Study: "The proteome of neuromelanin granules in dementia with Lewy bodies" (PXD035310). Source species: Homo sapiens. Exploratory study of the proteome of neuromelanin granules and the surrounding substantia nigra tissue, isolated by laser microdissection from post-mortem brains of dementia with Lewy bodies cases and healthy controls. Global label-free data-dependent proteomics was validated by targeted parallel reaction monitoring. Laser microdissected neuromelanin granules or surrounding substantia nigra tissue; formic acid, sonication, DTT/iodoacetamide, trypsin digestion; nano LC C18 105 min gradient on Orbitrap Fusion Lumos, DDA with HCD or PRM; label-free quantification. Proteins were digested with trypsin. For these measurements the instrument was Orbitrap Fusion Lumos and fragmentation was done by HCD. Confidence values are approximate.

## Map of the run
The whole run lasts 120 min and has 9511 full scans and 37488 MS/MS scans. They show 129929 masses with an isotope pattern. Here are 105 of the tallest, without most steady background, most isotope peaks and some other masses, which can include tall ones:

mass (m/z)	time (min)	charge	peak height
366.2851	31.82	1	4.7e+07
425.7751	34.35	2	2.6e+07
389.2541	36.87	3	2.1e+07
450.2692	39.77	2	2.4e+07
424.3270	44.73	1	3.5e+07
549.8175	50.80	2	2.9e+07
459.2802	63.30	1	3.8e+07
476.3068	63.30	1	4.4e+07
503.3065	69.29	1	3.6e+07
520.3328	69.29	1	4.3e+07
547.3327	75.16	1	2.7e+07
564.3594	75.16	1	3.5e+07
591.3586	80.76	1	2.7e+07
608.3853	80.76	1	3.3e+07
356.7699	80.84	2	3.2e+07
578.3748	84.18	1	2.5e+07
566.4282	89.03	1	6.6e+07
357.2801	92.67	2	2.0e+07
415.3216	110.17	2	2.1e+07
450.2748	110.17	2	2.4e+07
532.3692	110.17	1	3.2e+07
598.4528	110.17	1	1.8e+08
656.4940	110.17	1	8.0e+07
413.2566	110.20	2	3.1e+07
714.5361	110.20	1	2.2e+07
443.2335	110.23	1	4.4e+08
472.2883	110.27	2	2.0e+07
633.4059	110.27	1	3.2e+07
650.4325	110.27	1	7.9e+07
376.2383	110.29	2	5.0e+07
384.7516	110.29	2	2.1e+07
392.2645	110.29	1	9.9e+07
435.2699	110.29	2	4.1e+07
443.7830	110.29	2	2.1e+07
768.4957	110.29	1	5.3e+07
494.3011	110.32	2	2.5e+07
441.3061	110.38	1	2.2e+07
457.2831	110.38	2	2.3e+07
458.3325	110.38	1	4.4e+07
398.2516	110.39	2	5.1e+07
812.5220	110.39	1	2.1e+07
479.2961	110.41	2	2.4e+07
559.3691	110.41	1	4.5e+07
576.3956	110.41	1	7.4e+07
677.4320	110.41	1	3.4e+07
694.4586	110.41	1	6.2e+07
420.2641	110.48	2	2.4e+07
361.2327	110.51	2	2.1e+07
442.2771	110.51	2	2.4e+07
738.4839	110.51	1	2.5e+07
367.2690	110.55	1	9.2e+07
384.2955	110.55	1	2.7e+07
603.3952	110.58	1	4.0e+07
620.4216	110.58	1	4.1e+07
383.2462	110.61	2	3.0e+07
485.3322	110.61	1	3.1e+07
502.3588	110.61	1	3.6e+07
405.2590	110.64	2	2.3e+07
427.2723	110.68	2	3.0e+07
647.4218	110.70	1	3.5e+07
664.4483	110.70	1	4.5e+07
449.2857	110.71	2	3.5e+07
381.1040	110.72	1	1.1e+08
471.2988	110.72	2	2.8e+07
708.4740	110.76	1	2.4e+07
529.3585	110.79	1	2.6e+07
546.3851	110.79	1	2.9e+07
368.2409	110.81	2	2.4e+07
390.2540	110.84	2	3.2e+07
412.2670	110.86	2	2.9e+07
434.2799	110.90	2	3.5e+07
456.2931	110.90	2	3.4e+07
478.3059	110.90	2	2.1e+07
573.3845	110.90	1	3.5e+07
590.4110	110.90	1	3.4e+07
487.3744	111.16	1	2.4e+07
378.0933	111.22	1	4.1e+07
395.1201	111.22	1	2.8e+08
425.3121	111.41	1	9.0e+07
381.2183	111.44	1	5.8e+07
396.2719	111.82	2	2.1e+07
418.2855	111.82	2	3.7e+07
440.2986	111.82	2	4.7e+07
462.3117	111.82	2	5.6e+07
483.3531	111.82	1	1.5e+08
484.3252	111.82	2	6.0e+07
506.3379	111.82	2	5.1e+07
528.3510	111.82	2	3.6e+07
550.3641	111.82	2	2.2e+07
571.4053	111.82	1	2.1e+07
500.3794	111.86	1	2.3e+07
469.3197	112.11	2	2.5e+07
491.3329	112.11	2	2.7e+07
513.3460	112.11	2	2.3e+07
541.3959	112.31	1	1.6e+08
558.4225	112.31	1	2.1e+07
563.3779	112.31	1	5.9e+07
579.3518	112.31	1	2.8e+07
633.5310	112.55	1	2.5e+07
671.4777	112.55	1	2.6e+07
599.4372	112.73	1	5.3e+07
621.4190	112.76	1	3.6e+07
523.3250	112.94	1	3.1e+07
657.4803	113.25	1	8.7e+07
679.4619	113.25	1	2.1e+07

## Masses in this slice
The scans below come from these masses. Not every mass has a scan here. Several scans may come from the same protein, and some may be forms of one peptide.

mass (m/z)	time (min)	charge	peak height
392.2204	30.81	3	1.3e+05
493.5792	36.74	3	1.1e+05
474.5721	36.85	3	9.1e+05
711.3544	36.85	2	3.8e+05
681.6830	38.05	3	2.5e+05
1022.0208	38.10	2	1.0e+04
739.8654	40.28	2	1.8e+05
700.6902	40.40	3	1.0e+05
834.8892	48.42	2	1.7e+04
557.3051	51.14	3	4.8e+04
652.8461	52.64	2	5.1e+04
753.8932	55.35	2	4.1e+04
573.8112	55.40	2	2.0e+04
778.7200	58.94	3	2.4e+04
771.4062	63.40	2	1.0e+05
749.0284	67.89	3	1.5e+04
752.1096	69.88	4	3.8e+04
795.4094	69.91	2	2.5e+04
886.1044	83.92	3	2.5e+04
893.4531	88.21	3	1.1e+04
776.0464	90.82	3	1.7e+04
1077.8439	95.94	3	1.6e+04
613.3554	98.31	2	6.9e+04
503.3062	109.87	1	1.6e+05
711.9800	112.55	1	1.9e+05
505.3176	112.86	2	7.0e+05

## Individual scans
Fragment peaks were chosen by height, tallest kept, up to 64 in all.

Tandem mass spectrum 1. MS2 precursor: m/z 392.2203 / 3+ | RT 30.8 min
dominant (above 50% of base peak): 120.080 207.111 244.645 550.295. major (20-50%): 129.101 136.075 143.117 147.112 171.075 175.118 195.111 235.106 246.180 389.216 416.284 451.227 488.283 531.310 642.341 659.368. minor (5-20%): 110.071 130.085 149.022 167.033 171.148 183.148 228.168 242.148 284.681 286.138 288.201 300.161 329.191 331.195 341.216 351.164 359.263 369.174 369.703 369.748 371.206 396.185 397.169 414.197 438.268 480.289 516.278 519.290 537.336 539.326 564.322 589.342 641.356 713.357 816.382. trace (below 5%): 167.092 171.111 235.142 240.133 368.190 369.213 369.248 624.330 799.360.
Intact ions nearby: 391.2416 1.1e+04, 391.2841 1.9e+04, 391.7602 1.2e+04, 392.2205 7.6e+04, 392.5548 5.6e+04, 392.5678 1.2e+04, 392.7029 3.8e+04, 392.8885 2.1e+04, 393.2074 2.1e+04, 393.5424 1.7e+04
Fragment ions: {"147.112": "y1", "246.180": "y2", "359.263": "y3", "531.310": "y4", "816.382": "b7", "129.101": "y1-18", "130.085": "y1-17", "228.168": "y2-18", "799.360": "b7-17", "136.075": "imm. Y"}
Match: AQYPIAD(+57.02)LVK - 55%; alternatively (+57.02)-AQYPIADLVK - 20%
The doubt is over which residue is modified.
Source protein: NAD(P) transhydrogenase, mitochondrial (NNT, Q13423), if the peptide is right

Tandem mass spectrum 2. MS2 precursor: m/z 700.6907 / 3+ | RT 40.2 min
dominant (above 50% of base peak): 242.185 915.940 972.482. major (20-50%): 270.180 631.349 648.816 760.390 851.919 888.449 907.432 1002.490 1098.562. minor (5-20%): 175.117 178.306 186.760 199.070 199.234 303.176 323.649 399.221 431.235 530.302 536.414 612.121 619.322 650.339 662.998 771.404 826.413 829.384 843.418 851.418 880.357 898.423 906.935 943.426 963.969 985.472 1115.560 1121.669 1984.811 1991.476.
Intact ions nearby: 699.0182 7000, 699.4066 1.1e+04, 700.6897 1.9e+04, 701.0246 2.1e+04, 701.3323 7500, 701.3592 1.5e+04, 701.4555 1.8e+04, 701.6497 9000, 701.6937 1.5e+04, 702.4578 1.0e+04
Fragment ions: {"175.117": "y1", "303.176": "y2", "431.235": "y3", "530.302": "y4", "631.349": "y5", "760.390": "y6", "888.449": "y7", "1002.490": "y8", "851.418": "y14^2", "915.940": "y15^2", "972.482": "y16^2", "270.180": "b2", "399.221": "b3", "985.472": "b8", "1098.562": "b9", "906.935": "y15-18^2", "907.432": "y15-17^2", "963.969": "y16-17^2", "826.413": "b14-18^2", "242.185": "a2", "851.919": "y14^2 isotope"}
Match: (+57.02)-VLEEEKEAINQETVQQR - 80%
Source protein: Microtubule-associated protein 2 (MAP2, P11137), if the peptide is right

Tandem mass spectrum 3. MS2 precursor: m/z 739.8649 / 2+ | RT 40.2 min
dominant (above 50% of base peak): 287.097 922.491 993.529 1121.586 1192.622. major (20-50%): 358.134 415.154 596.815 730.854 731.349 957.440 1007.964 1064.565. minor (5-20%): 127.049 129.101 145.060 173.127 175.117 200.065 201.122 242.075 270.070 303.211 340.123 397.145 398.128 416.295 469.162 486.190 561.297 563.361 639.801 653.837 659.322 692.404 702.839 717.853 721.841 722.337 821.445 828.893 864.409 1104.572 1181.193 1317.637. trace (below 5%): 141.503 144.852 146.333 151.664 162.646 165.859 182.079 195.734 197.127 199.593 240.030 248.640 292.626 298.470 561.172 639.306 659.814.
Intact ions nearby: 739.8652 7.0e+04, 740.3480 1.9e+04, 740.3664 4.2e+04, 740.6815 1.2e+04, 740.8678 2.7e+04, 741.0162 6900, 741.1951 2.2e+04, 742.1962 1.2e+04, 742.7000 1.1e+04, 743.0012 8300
Fragment ions: {"175.117": "y1", "303.211": "y2", "416.295": "y3", "563.361": "y4", "692.404": "y5", "821.445": "y6", "922.491": "y7", "993.529": "y8", "1064.565": "y9", "1121.586": "y10", "561.297": "y10^2", "1192.622": "y11", "596.815": "y11^2", "653.837": "y12^2", "287.097": "b2", "358.134": "b3", "415.154": "b4", "486.190": "b5", "270.070": "b2-17", "340.123": "b3-18", "397.145": "b4-18", "398.128": "b4-17", "469.162": "b5-17", "145.060": "a1", "730.854": "p-18^2", "731.349": "p-17^2"}
Match: D(+57.02)NAGAATEEFIKR - 65%; alternatively (+57.02)-DNAGAATEEFIKR - 20%
The doubt is over which residue is modified.
Source protein: Fructose-bisphosphate aldolase C (ALDOC, P09972)

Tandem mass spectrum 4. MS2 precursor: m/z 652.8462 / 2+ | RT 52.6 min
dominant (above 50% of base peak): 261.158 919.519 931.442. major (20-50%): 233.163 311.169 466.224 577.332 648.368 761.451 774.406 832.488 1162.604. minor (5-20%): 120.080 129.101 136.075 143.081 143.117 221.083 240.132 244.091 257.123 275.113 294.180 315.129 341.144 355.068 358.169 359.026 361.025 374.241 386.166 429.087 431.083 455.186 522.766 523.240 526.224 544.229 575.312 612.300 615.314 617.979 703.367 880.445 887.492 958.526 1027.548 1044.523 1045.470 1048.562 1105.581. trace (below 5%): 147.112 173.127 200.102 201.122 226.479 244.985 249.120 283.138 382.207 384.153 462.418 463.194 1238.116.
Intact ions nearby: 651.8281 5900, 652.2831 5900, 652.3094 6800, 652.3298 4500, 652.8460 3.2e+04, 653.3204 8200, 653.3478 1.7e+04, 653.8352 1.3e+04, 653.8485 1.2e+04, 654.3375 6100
Fragment ions: {"147.112": "y1", "294.180": "y2", "577.332": "y5", "648.368": "y6", "761.451": "y7", "832.488": "y8", "919.519": "y9", "1048.562": "y10", "1105.581": "y11", "1162.604": "y12", "143.081": "b2", "200.102": "b3", "257.123": "b4", "386.166": "b5", "544.229": "b7", "129.101": "y1-18", "455.186": "b6-18", "526.224": "b7-18", "358.169": "a5", "244.091": "internal GGE", "315.129": "internal AGGE", "120.080": "imm. F"}
Match: AAGGESALAPSVFK - 99%
Source protein: Microtubule-associated protein 2 (MAP2, P11137)

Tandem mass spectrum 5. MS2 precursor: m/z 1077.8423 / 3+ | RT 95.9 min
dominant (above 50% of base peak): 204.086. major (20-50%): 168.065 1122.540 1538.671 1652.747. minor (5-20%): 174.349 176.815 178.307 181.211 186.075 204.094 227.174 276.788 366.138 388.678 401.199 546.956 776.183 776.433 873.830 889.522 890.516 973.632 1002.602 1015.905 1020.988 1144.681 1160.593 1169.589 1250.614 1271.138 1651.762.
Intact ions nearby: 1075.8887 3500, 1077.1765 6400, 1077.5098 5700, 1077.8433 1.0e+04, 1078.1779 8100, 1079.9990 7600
Fragment ions: no assignments
Match: unidentified

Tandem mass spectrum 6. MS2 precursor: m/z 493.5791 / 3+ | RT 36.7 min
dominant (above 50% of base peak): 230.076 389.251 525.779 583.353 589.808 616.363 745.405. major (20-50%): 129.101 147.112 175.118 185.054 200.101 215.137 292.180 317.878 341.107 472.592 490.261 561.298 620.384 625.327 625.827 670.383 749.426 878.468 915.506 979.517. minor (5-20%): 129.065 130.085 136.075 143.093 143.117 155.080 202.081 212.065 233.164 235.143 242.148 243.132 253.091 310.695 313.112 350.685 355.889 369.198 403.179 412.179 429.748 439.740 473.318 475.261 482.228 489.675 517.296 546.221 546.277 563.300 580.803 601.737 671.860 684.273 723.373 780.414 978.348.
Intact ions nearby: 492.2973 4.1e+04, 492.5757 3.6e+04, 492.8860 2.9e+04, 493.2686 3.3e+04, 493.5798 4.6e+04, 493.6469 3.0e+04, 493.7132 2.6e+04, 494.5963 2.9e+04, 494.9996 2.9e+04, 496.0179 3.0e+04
Fragment ions: {"175.118": "y1", "473.318": "y3", "620.384": "y4", "310.695": "y4^2", "749.426": "y5", "878.468": "y6", "439.740": "y6^2", "979.517": "y7", "490.261": "y7^2", "525.779": "y8^2", "561.298": "y9^2", "589.808": "y10^2", "625.327": "y11^2", "230.076": "b2", "580.803": "y10-18^2", "212.065": "b2-18", "341.107": "b4-17", "202.081": "a2", "200.101": "internal AGA", "625.827": "y11^2 isotope"}
Match: DNAGAATEEFIK(+57.02)R - 75%
Source protein: Fructose-bisphosphate aldolase C (ALDOC, P09972), if the peptide is right

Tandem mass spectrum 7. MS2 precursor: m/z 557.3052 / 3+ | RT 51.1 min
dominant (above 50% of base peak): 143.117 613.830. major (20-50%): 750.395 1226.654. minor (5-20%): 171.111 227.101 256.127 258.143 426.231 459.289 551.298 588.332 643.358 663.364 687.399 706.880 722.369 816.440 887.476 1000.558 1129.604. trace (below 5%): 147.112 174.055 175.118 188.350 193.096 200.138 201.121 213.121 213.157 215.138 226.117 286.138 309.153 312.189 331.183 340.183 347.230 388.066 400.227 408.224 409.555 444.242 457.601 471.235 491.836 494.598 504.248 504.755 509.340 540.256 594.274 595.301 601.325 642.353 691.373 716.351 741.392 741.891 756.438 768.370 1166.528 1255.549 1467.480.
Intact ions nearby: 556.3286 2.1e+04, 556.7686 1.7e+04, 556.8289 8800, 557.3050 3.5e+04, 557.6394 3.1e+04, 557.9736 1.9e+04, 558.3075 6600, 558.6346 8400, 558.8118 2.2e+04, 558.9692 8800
Fragment ions: {"147.112": "y1", "459.289": "y4", "588.332": "y5", "687.399": "y6", "816.440": "y7", "887.476": "y8", "1000.558": "y9", "1129.604": "y10", "1226.654": "y11", "613.830": "y11^2", "663.364": "y12^2", "706.880": "y13^2", "750.395": "y14^2", "171.111": "b2", "258.143": "b3", "444.242": "b5", "741.392": "y14-18^2", "426.231": "b5-18", "143.117": "a2", "551.298": "p-18^3", "201.121": "internal LS", "227.101": "internal PE", "340.183": "internal PEI", "741.891": "y14-18^2 isotope"}
Match: GLSSVPEIAEVEPSKK - 99%
Source protein: Microtubule-associated protein 2 (MAP2, P11137)

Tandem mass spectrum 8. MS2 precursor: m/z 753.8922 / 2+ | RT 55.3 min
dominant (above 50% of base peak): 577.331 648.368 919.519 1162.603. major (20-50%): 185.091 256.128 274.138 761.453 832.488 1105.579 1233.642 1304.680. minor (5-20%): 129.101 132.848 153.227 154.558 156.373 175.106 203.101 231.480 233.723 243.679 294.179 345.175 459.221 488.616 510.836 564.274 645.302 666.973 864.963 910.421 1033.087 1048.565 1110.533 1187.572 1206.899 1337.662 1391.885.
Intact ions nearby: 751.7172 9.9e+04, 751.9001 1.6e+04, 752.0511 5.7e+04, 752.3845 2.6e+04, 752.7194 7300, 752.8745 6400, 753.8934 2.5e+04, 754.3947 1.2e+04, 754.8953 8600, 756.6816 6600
Relative to scan 4, this peptide measures about 202.09 Da heavier. The peaks in common include that scan's y5, y6, y7, y8, y9, y10, y11 and y12. Shifted by that mass: scan 4's b2 to 345.175 (b4 here), b4 to 459.221 (b6 here).
Fragment ions: {"294.179": "y2", "577.331": "y5", "648.368": "y6", "761.453": "y7", "832.488": "y8", "919.519": "y9", "1048.565": "y10", "1105.579": "y11", "1162.603": "y12", "1233.642": "y13", "1304.680": "y14", "203.101": "b2", "274.138": "b3", "345.175": "b4", "459.221": "b6", "129.101": "y1-18", "185.091": "b2-18", "256.128": "b3-18", "175.106": "a2"}
Match: TTAAGGESALAPSVFK - 99%
Source protein: Microtubule-associated protein 2 (MAP2, P11137)

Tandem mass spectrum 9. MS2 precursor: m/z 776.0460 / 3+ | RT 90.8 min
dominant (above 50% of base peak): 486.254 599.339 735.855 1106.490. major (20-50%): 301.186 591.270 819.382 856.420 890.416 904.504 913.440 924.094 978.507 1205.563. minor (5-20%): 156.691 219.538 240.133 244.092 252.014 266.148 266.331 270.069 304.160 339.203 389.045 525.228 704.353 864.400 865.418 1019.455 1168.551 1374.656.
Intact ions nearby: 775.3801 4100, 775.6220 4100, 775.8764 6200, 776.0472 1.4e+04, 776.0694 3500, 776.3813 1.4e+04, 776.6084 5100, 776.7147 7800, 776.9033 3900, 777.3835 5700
Fragment ions: {"304.160": "y2", "591.270": "y5", "704.353": "y6", "819.382": "y7", "890.416": "y8", "1019.455": "y9", "1106.490": "y10", "1205.563": "y11", "735.855": "y14^2", "864.400": "y16^2", "486.254": "b4", "599.339": "b5", "856.420": "b7", "240.133": "b2-18", "339.203": "b3-18", "266.148": "internal PPA"}
Match: (+57.02)-LSVEIPC(+57.02)PPAVSEADLATDER - 75%
Source protein: Microtubule-associated protein 2 (MAP2, P11137), if the peptide is right

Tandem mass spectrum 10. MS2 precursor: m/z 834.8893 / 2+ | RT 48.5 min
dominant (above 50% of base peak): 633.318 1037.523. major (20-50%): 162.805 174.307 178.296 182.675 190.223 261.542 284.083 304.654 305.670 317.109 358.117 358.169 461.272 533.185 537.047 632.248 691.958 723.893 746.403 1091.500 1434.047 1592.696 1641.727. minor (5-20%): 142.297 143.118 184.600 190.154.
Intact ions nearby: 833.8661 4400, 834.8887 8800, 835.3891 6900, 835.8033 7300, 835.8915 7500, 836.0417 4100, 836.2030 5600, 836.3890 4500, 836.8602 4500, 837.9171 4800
Fragment ions: {"461.272": "y4", "633.318": "y6", "746.403": "y7", "1037.523": "y9", "317.109": "b3", "533.185": "b5", "632.248": "b6"}
Match: (+57.02)-SGDSEVYQLGDVSQK - 40%
Source protein: Single-stranded DNA-binding protein, mitochondrial (SSBP1, Q04837), if the peptide is right

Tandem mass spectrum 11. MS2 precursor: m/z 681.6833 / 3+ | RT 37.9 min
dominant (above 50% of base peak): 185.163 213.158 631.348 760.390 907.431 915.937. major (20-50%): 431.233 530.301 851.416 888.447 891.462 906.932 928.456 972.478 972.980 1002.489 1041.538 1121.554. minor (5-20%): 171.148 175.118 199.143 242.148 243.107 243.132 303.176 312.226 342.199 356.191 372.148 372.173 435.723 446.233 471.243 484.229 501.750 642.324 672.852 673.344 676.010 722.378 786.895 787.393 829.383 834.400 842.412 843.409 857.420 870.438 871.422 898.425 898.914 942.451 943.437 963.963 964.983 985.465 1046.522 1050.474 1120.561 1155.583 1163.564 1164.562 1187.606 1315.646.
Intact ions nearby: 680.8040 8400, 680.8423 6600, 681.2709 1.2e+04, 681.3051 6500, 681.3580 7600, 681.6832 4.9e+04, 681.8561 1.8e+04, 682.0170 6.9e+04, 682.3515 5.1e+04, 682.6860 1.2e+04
Fragment ions: {"175.118": "y1", "303.176": "y2", "431.233": "y3", "530.301": "y4", "631.348": "y5", "760.390": "y6", "888.447": "y7", "1002.489": "y8", "501.750": "y8^2", "1315.646": "y11", "722.378": "y12^2", "786.895": "y13^2", "851.416": "y14^2", "915.937": "y15^2", "972.478": "y16^2", "213.158": "b2", "342.199": "b3", "471.243": "b4", "857.420": "b7", "928.456": "b8", "1041.538": "b9", "1155.583": "b10", "642.324": "b11^2", "870.438": "y7-18", "871.422": "y7-17", "435.723": "y7-18^2", "985.465": "y8-17", "842.412": "y14-18^2", "906.932": "y15-18^2", "907.431": "y15-17^2", "963.963": "y16-17^2", "185.163": "a2", "243.107": "internal NQ", "243.132": "internal LE", "356.191": "internal INQ", "372.148": "internal NQE", "372.173": "internal LEE", "787.393": "y13^2 isotope", "972.980": "y16^2 isotope"}
Match: VLEEEKEAINQETVQQR - 99%
Source protein: Microtubule-associated protein 2 (MAP2, P11137)

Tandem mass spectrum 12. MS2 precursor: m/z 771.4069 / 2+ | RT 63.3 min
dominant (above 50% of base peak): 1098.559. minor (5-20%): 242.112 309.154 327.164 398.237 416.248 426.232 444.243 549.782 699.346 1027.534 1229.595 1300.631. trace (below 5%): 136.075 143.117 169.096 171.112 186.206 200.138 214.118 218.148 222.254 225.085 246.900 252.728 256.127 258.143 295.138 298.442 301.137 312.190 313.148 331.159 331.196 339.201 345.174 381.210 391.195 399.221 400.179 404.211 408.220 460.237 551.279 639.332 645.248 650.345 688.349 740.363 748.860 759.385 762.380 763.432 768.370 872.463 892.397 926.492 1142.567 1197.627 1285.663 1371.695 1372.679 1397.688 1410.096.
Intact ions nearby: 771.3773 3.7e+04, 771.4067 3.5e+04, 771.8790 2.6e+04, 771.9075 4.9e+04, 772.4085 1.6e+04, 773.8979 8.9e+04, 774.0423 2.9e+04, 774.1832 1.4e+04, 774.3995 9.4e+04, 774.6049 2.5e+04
Compared with scan 7, this peptide measures about 128.09 Da lighter. The peaks in common include that scan's b2, b3 and b5. Moved by the same mass: that scan's y4 to 331.196 (y3 here), y5 to 460.237 (y4 here), y7 to 688.349 (y6 here), y8 to 759.385 (y7 here), y9 to 872.463 (y8 here).
Fragment ions: {"331.196": "y3", "460.237": "y4", "688.349": "y6", "759.385": "y7", "872.463": "y8", "1098.559": "y10", "549.782": "y10^2", "1197.627": "y11", "1371.695": "y13", "171.112": "b2", "258.143": "b3", "345.174": "b4", "444.243": "b5", "327.164": "b4-18", "426.232": "b5-18", "143.117": "a2", "416.248": "a5", "639.332": "internal PEIAEV"}
Match: GLSSVPEIAEVEPSK - 99%
Source protein: Microtubule-associated protein 2 (MAP2, P11137)

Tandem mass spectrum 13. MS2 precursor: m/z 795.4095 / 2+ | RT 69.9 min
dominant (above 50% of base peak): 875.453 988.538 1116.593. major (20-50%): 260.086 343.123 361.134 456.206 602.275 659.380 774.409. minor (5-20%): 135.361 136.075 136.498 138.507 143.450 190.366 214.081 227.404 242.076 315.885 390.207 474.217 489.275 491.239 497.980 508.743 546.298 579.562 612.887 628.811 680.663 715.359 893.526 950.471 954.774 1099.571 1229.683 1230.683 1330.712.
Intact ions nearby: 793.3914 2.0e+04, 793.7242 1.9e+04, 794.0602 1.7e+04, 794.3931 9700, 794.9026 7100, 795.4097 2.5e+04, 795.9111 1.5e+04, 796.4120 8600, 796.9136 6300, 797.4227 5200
Fragment ions: {"390.207": "y4", "489.275": "y5", "546.298": "y6", "659.380": "y7", "774.409": "y8", "875.453": "y9", "988.538": "y10", "1116.593": "y11", "1229.683": "y12", "260.086": "b2", "361.134": "b3", "474.217": "b4", "602.275": "b5", "715.359": "b6", "1099.571": "y11-17", "242.076": "b2-18", "343.123": "b3-18", "456.206": "b4-18", "1230.683": "y12 isotope"}
Match: (+57.02)-SDTLQITDLGVSGAR - 75%
Source protein: Microtubule-associated protein 2 (MAP2, P11137), if the peptide is right

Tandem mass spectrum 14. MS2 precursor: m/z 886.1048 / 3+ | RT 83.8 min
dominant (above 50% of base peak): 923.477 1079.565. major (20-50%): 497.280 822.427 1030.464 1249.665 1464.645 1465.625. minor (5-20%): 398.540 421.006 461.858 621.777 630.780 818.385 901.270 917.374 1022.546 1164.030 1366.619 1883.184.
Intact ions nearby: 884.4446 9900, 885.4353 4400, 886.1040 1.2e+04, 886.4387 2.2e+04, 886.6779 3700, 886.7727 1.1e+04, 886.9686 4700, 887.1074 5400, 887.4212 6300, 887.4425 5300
Fragment ions: no assignments
Match: not identified

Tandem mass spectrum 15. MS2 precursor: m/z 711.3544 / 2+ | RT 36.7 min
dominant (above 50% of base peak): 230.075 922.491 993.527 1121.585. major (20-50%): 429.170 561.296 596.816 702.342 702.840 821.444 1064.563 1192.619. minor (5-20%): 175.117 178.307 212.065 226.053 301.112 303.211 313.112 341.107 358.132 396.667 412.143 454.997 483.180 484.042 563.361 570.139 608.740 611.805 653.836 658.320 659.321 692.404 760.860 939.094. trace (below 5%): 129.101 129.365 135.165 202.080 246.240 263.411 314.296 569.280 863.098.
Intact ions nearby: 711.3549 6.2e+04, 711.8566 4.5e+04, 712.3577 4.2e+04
Fragment ions: {"175.117": "y1", "303.211": "y2", "563.361": "y4", "692.404": "y5", "821.444": "y6", "922.491": "y7", "993.527": "y8", "1064.563": "y9", "1121.585": "y10", "561.296": "y10^2", "1192.619": "y11", "596.816": "y11^2", "653.836": "y12^2", "230.075": "b2", "301.112": "b3", "358.132": "b4", "429.170": "b5", "212.065": "b2-18", "341.107": "b4-17", "412.143": "b5-17", "483.180": "b6-17", "202.080": "a2", "702.342": "p-18^2", "702.840": "p-17^2"}
Match: DNAGAATEEFIKR - 99%
Source protein: Fructose-bisphosphate aldolase C (ALDOC, P09972)

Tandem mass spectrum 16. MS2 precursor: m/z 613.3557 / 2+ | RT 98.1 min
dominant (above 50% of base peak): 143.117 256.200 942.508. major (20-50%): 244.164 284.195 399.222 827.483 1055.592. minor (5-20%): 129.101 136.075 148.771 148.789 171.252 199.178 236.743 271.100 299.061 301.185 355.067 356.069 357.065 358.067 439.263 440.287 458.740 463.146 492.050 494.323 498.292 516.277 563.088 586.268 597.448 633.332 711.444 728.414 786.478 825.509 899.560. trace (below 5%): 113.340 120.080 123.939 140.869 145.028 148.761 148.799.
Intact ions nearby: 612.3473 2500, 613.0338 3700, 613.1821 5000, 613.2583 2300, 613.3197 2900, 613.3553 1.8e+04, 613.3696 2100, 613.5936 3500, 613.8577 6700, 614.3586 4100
Fragment ions: {"244.164": "y2", "728.414": "y6", "827.483": "y7", "942.508": "y8", "1055.592": "y9", "284.195": "b2", "399.222": "b3", "498.292": "b4", "129.101": "y1-18", "143.117": "a1", "256.200": "a2"}
Match: (+57.02)-ILDVLEEIPK - 70%
Source protein: NADH dehydrogenase [ubiquinone] 1 alpha subcomplex subunit 5 (NDUFA5, Q16718), if the peptide is right

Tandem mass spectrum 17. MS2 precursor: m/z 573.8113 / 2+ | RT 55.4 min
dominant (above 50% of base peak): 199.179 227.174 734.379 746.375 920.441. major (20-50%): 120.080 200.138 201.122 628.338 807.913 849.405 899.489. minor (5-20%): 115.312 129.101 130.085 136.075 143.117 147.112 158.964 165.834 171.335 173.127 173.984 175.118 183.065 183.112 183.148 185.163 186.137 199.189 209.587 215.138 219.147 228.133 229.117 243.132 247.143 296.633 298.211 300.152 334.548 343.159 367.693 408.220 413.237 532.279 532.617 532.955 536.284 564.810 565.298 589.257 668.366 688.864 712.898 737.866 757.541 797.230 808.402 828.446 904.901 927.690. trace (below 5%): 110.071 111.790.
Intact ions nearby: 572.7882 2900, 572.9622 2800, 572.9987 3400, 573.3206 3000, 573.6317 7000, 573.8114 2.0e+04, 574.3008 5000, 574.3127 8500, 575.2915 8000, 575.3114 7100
Fragment ions: no assignments
Match: unknown

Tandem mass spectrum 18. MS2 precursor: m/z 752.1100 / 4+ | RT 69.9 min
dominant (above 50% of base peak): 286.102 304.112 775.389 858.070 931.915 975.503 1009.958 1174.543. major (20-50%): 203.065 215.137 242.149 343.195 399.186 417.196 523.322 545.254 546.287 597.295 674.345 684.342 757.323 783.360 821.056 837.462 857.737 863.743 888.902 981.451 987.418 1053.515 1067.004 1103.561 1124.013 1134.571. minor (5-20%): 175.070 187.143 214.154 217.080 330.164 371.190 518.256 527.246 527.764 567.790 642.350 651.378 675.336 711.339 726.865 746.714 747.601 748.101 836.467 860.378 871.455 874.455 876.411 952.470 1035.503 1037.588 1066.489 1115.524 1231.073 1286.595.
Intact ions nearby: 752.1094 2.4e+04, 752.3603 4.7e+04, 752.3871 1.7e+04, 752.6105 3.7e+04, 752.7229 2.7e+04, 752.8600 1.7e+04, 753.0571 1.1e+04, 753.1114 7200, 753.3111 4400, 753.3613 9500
Fragment ions: {"597.295": "y5", "757.323": "y6", "987.418": "y8", "931.915": "y16^2", "981.451": "y17^2", "1009.958": "y18^2", "711.339": "y19^3", "1124.013": "y20^2", "1174.543": "y21^2", "783.360": "y21^3", "1231.073": "y22^2", "821.056": "y22^3", "863.743": "y23^3", "203.065": "b2", "304.112": "b3", "417.196": "b4", "545.254": "b5", "1286.595": "y23-17^2", "286.102": "b3-18", "399.186": "b4-18", "527.246": "b5-18", "175.070": "a2", "747.601": "p-18^4", "187.143": "internal TL-28", "214.154": "internal LQ-28", "215.137": "internal TL", "217.080": "internal DT", "242.149": "internal LQ", "330.164": "internal DTL", "343.195": "internal TLQ"}
Match: SDTLQITDLGVSGAREEFVETC(+57.02)PSEHK - 99%
Source protein: Microtubule-associated protein 2 (MAP2, P11137)

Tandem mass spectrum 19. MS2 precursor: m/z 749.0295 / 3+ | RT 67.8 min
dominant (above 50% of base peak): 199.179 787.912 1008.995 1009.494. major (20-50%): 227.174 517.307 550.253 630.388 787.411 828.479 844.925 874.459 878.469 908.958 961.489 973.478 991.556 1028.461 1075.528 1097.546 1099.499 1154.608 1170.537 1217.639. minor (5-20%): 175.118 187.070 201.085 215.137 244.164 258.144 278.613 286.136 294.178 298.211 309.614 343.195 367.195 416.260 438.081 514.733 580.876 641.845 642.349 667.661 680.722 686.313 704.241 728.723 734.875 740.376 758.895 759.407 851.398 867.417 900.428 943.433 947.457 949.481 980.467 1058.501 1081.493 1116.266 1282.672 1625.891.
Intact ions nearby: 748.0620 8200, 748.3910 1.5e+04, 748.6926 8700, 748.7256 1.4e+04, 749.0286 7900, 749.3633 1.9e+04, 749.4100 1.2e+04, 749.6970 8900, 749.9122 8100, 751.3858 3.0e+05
Fragment ions: {"175.118": "y1", "416.260": "y3", "517.307": "y4", "630.388": "y5", "874.459": "y7", "961.489": "y8", "1075.528": "y9", "980.467": "y17^2", "286.136": "b2", "1028.461": "b8", "514.733": "b8^2", "1099.499": "b9", "550.253": "b9^2", "1170.537": "b10", "686.313": "b12^2", "1058.501": "y9-17", "1081.493": "b9-18", "258.144": "a2", "343.195": "internal TLQ"}
Match: (+57.02)-VETLHDFEAANSDELTLQR - 35%; alternatively VE(+57.02)TLHDFEAANSDELTLQR - 25%; alternatively VETLH(+57.02)DFEAANSDELTLQR - 5%
The doubt is over which residue is modified.
Source protein: Amphiphysin (AMPH, P49418), if the peptide is right

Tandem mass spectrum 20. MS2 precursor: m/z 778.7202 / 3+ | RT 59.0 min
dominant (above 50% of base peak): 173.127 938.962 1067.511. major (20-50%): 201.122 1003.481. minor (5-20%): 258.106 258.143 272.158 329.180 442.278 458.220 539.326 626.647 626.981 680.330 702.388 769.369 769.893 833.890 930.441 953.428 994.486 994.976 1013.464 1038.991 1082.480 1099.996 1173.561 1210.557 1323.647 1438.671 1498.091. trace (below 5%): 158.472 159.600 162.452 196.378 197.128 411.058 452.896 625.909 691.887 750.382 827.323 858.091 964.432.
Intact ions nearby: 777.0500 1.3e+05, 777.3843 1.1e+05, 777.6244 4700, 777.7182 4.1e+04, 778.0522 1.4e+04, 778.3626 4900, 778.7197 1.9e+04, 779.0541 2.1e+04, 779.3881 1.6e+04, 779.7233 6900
Fragment ions: {"680.330": "y7", "953.428": "y10", "1082.480": "y11", "1210.557": "y12", "1323.647": "y13", "1438.671": "y14", "769.369": "y15^2", "833.890": "y16^2", "938.962": "y18^2", "1003.481": "y19^2", "1038.991": "y20^2", "1067.511": "y21^2", "201.122": "b2", "258.143": "b3", "329.180": "b4", "458.220": "b5", "930.441": "y18-17^2", "994.486": "y19-18^2", "994.976": "y19-17^2", "173.127": "a2", "258.106": "internal GAE"}
Match: SLGAEPLEVDLKESGEGQGGYAK - 99%
Source protein: NAD(P) transhydrogenase, mitochondrial (NNT, Q13423)

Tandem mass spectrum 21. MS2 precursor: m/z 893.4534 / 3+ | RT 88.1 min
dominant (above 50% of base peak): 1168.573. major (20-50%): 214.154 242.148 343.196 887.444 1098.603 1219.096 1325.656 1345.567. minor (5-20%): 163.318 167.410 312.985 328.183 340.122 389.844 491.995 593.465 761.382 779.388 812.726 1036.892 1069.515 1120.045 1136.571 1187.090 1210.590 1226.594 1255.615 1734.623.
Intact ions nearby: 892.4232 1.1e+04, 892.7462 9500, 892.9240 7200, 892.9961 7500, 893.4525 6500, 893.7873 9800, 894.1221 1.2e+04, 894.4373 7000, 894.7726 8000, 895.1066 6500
Fragment ions: {"1226.594": "y12", "1325.656": "y13", "1069.515": "y20^2", "1120.045": "y21^2", "1168.573": "y22^2", "779.388": "y22^3", "1219.096": "y23^2", "242.148": "b2", "343.196": "b3", "761.382": "b7", "1136.571": "y22-64^2", "1187.090": "y23-64^2", "1210.590": "y23-17^2", "214.154": "a2", "887.444": "p-18^3"}
Match: (+57.02)-LATPTYGDLNHLVSATM(+15.99)SGVTTSLR - 35%
Source protein: Tubulin beta-3 chain (TUBB3, Q13509), if the peptide is right

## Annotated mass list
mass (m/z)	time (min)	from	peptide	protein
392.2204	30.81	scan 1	AQYPIAD(+57.02)LVK (uncertain)	NNT, if the peptide is right
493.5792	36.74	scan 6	DNAGAATEEFIK(+57.02)R (uncertain)	ALDOC, if the peptide is right
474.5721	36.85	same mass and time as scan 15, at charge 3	DNAGAATEEFIKR	ALDOC
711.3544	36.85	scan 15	DNAGAATEEFIKR	ALDOC
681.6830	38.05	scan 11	VLEEEKEAINQETVQQR	MAP2
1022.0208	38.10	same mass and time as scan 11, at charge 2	VLEEEKEAINQETVQQR	MAP2
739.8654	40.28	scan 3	D(+57.02)NAGAATEEFIKR (site uncertain)	ALDOC
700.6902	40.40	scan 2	(+57.02)-VLEEEKEAINQETVQQR (uncertain)	MAP2, if the peptide is right
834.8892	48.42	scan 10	(+57.02)-SGDSEVYQLGDVSQK (only a guess)	SSBP1, if the peptide is right
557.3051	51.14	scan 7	GLSSVPEIAEVEPSKK	MAP2
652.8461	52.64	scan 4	AAGGESALAPSVFK	MAP2
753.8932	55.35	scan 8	TTAAGGESALAPSVFK	MAP2
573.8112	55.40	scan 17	unassigned	-
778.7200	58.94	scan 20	SLGAEPLEVDLKESGEGQGGYAK	NNT
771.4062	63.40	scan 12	GLSSVPEIAEVEPSK	MAP2
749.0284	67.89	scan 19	(+57.02)-VETLHDFEAANSDELTLQR (only a guess)	AMPH, if the peptide is right
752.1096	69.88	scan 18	SDTLQITDLGVSGAREEFVETC(+57.02)PSEHK	MAP2
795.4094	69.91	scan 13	(+57.02)-SDTLQITDLGVSGAR (uncertain)	MAP2, if the peptide is right
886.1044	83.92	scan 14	unassigned	-
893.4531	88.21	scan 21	(+57.02)-LATPTYGDLNHLVSATM(+15.99)SGVTTSLR (only a guess)	TUBB3, if the peptide is right
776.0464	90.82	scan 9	(+57.02)-LSVEIPC(+57.02)PPAVSEADLATDER (uncertain)	MAP2, if the peptide is right
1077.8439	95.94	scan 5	unassigned	-
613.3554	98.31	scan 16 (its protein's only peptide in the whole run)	(+57.02)-ILDVLEEIPK (uncertain)	NDUFA5, if the peptide is right (rests on one peptide)
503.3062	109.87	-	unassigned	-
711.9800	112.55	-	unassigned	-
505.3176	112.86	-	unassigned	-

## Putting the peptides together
- Scans 4, 7, 8, 11, 12 and 18: 6 peptides of Microtubule-associated protein 2 (MAP2, P11137). These scans cover residues 407-423, 1018-1033, 1252-1278 and 1506-1521 of its 1827 residues. Scans 2, 9 and 13 may belong here too.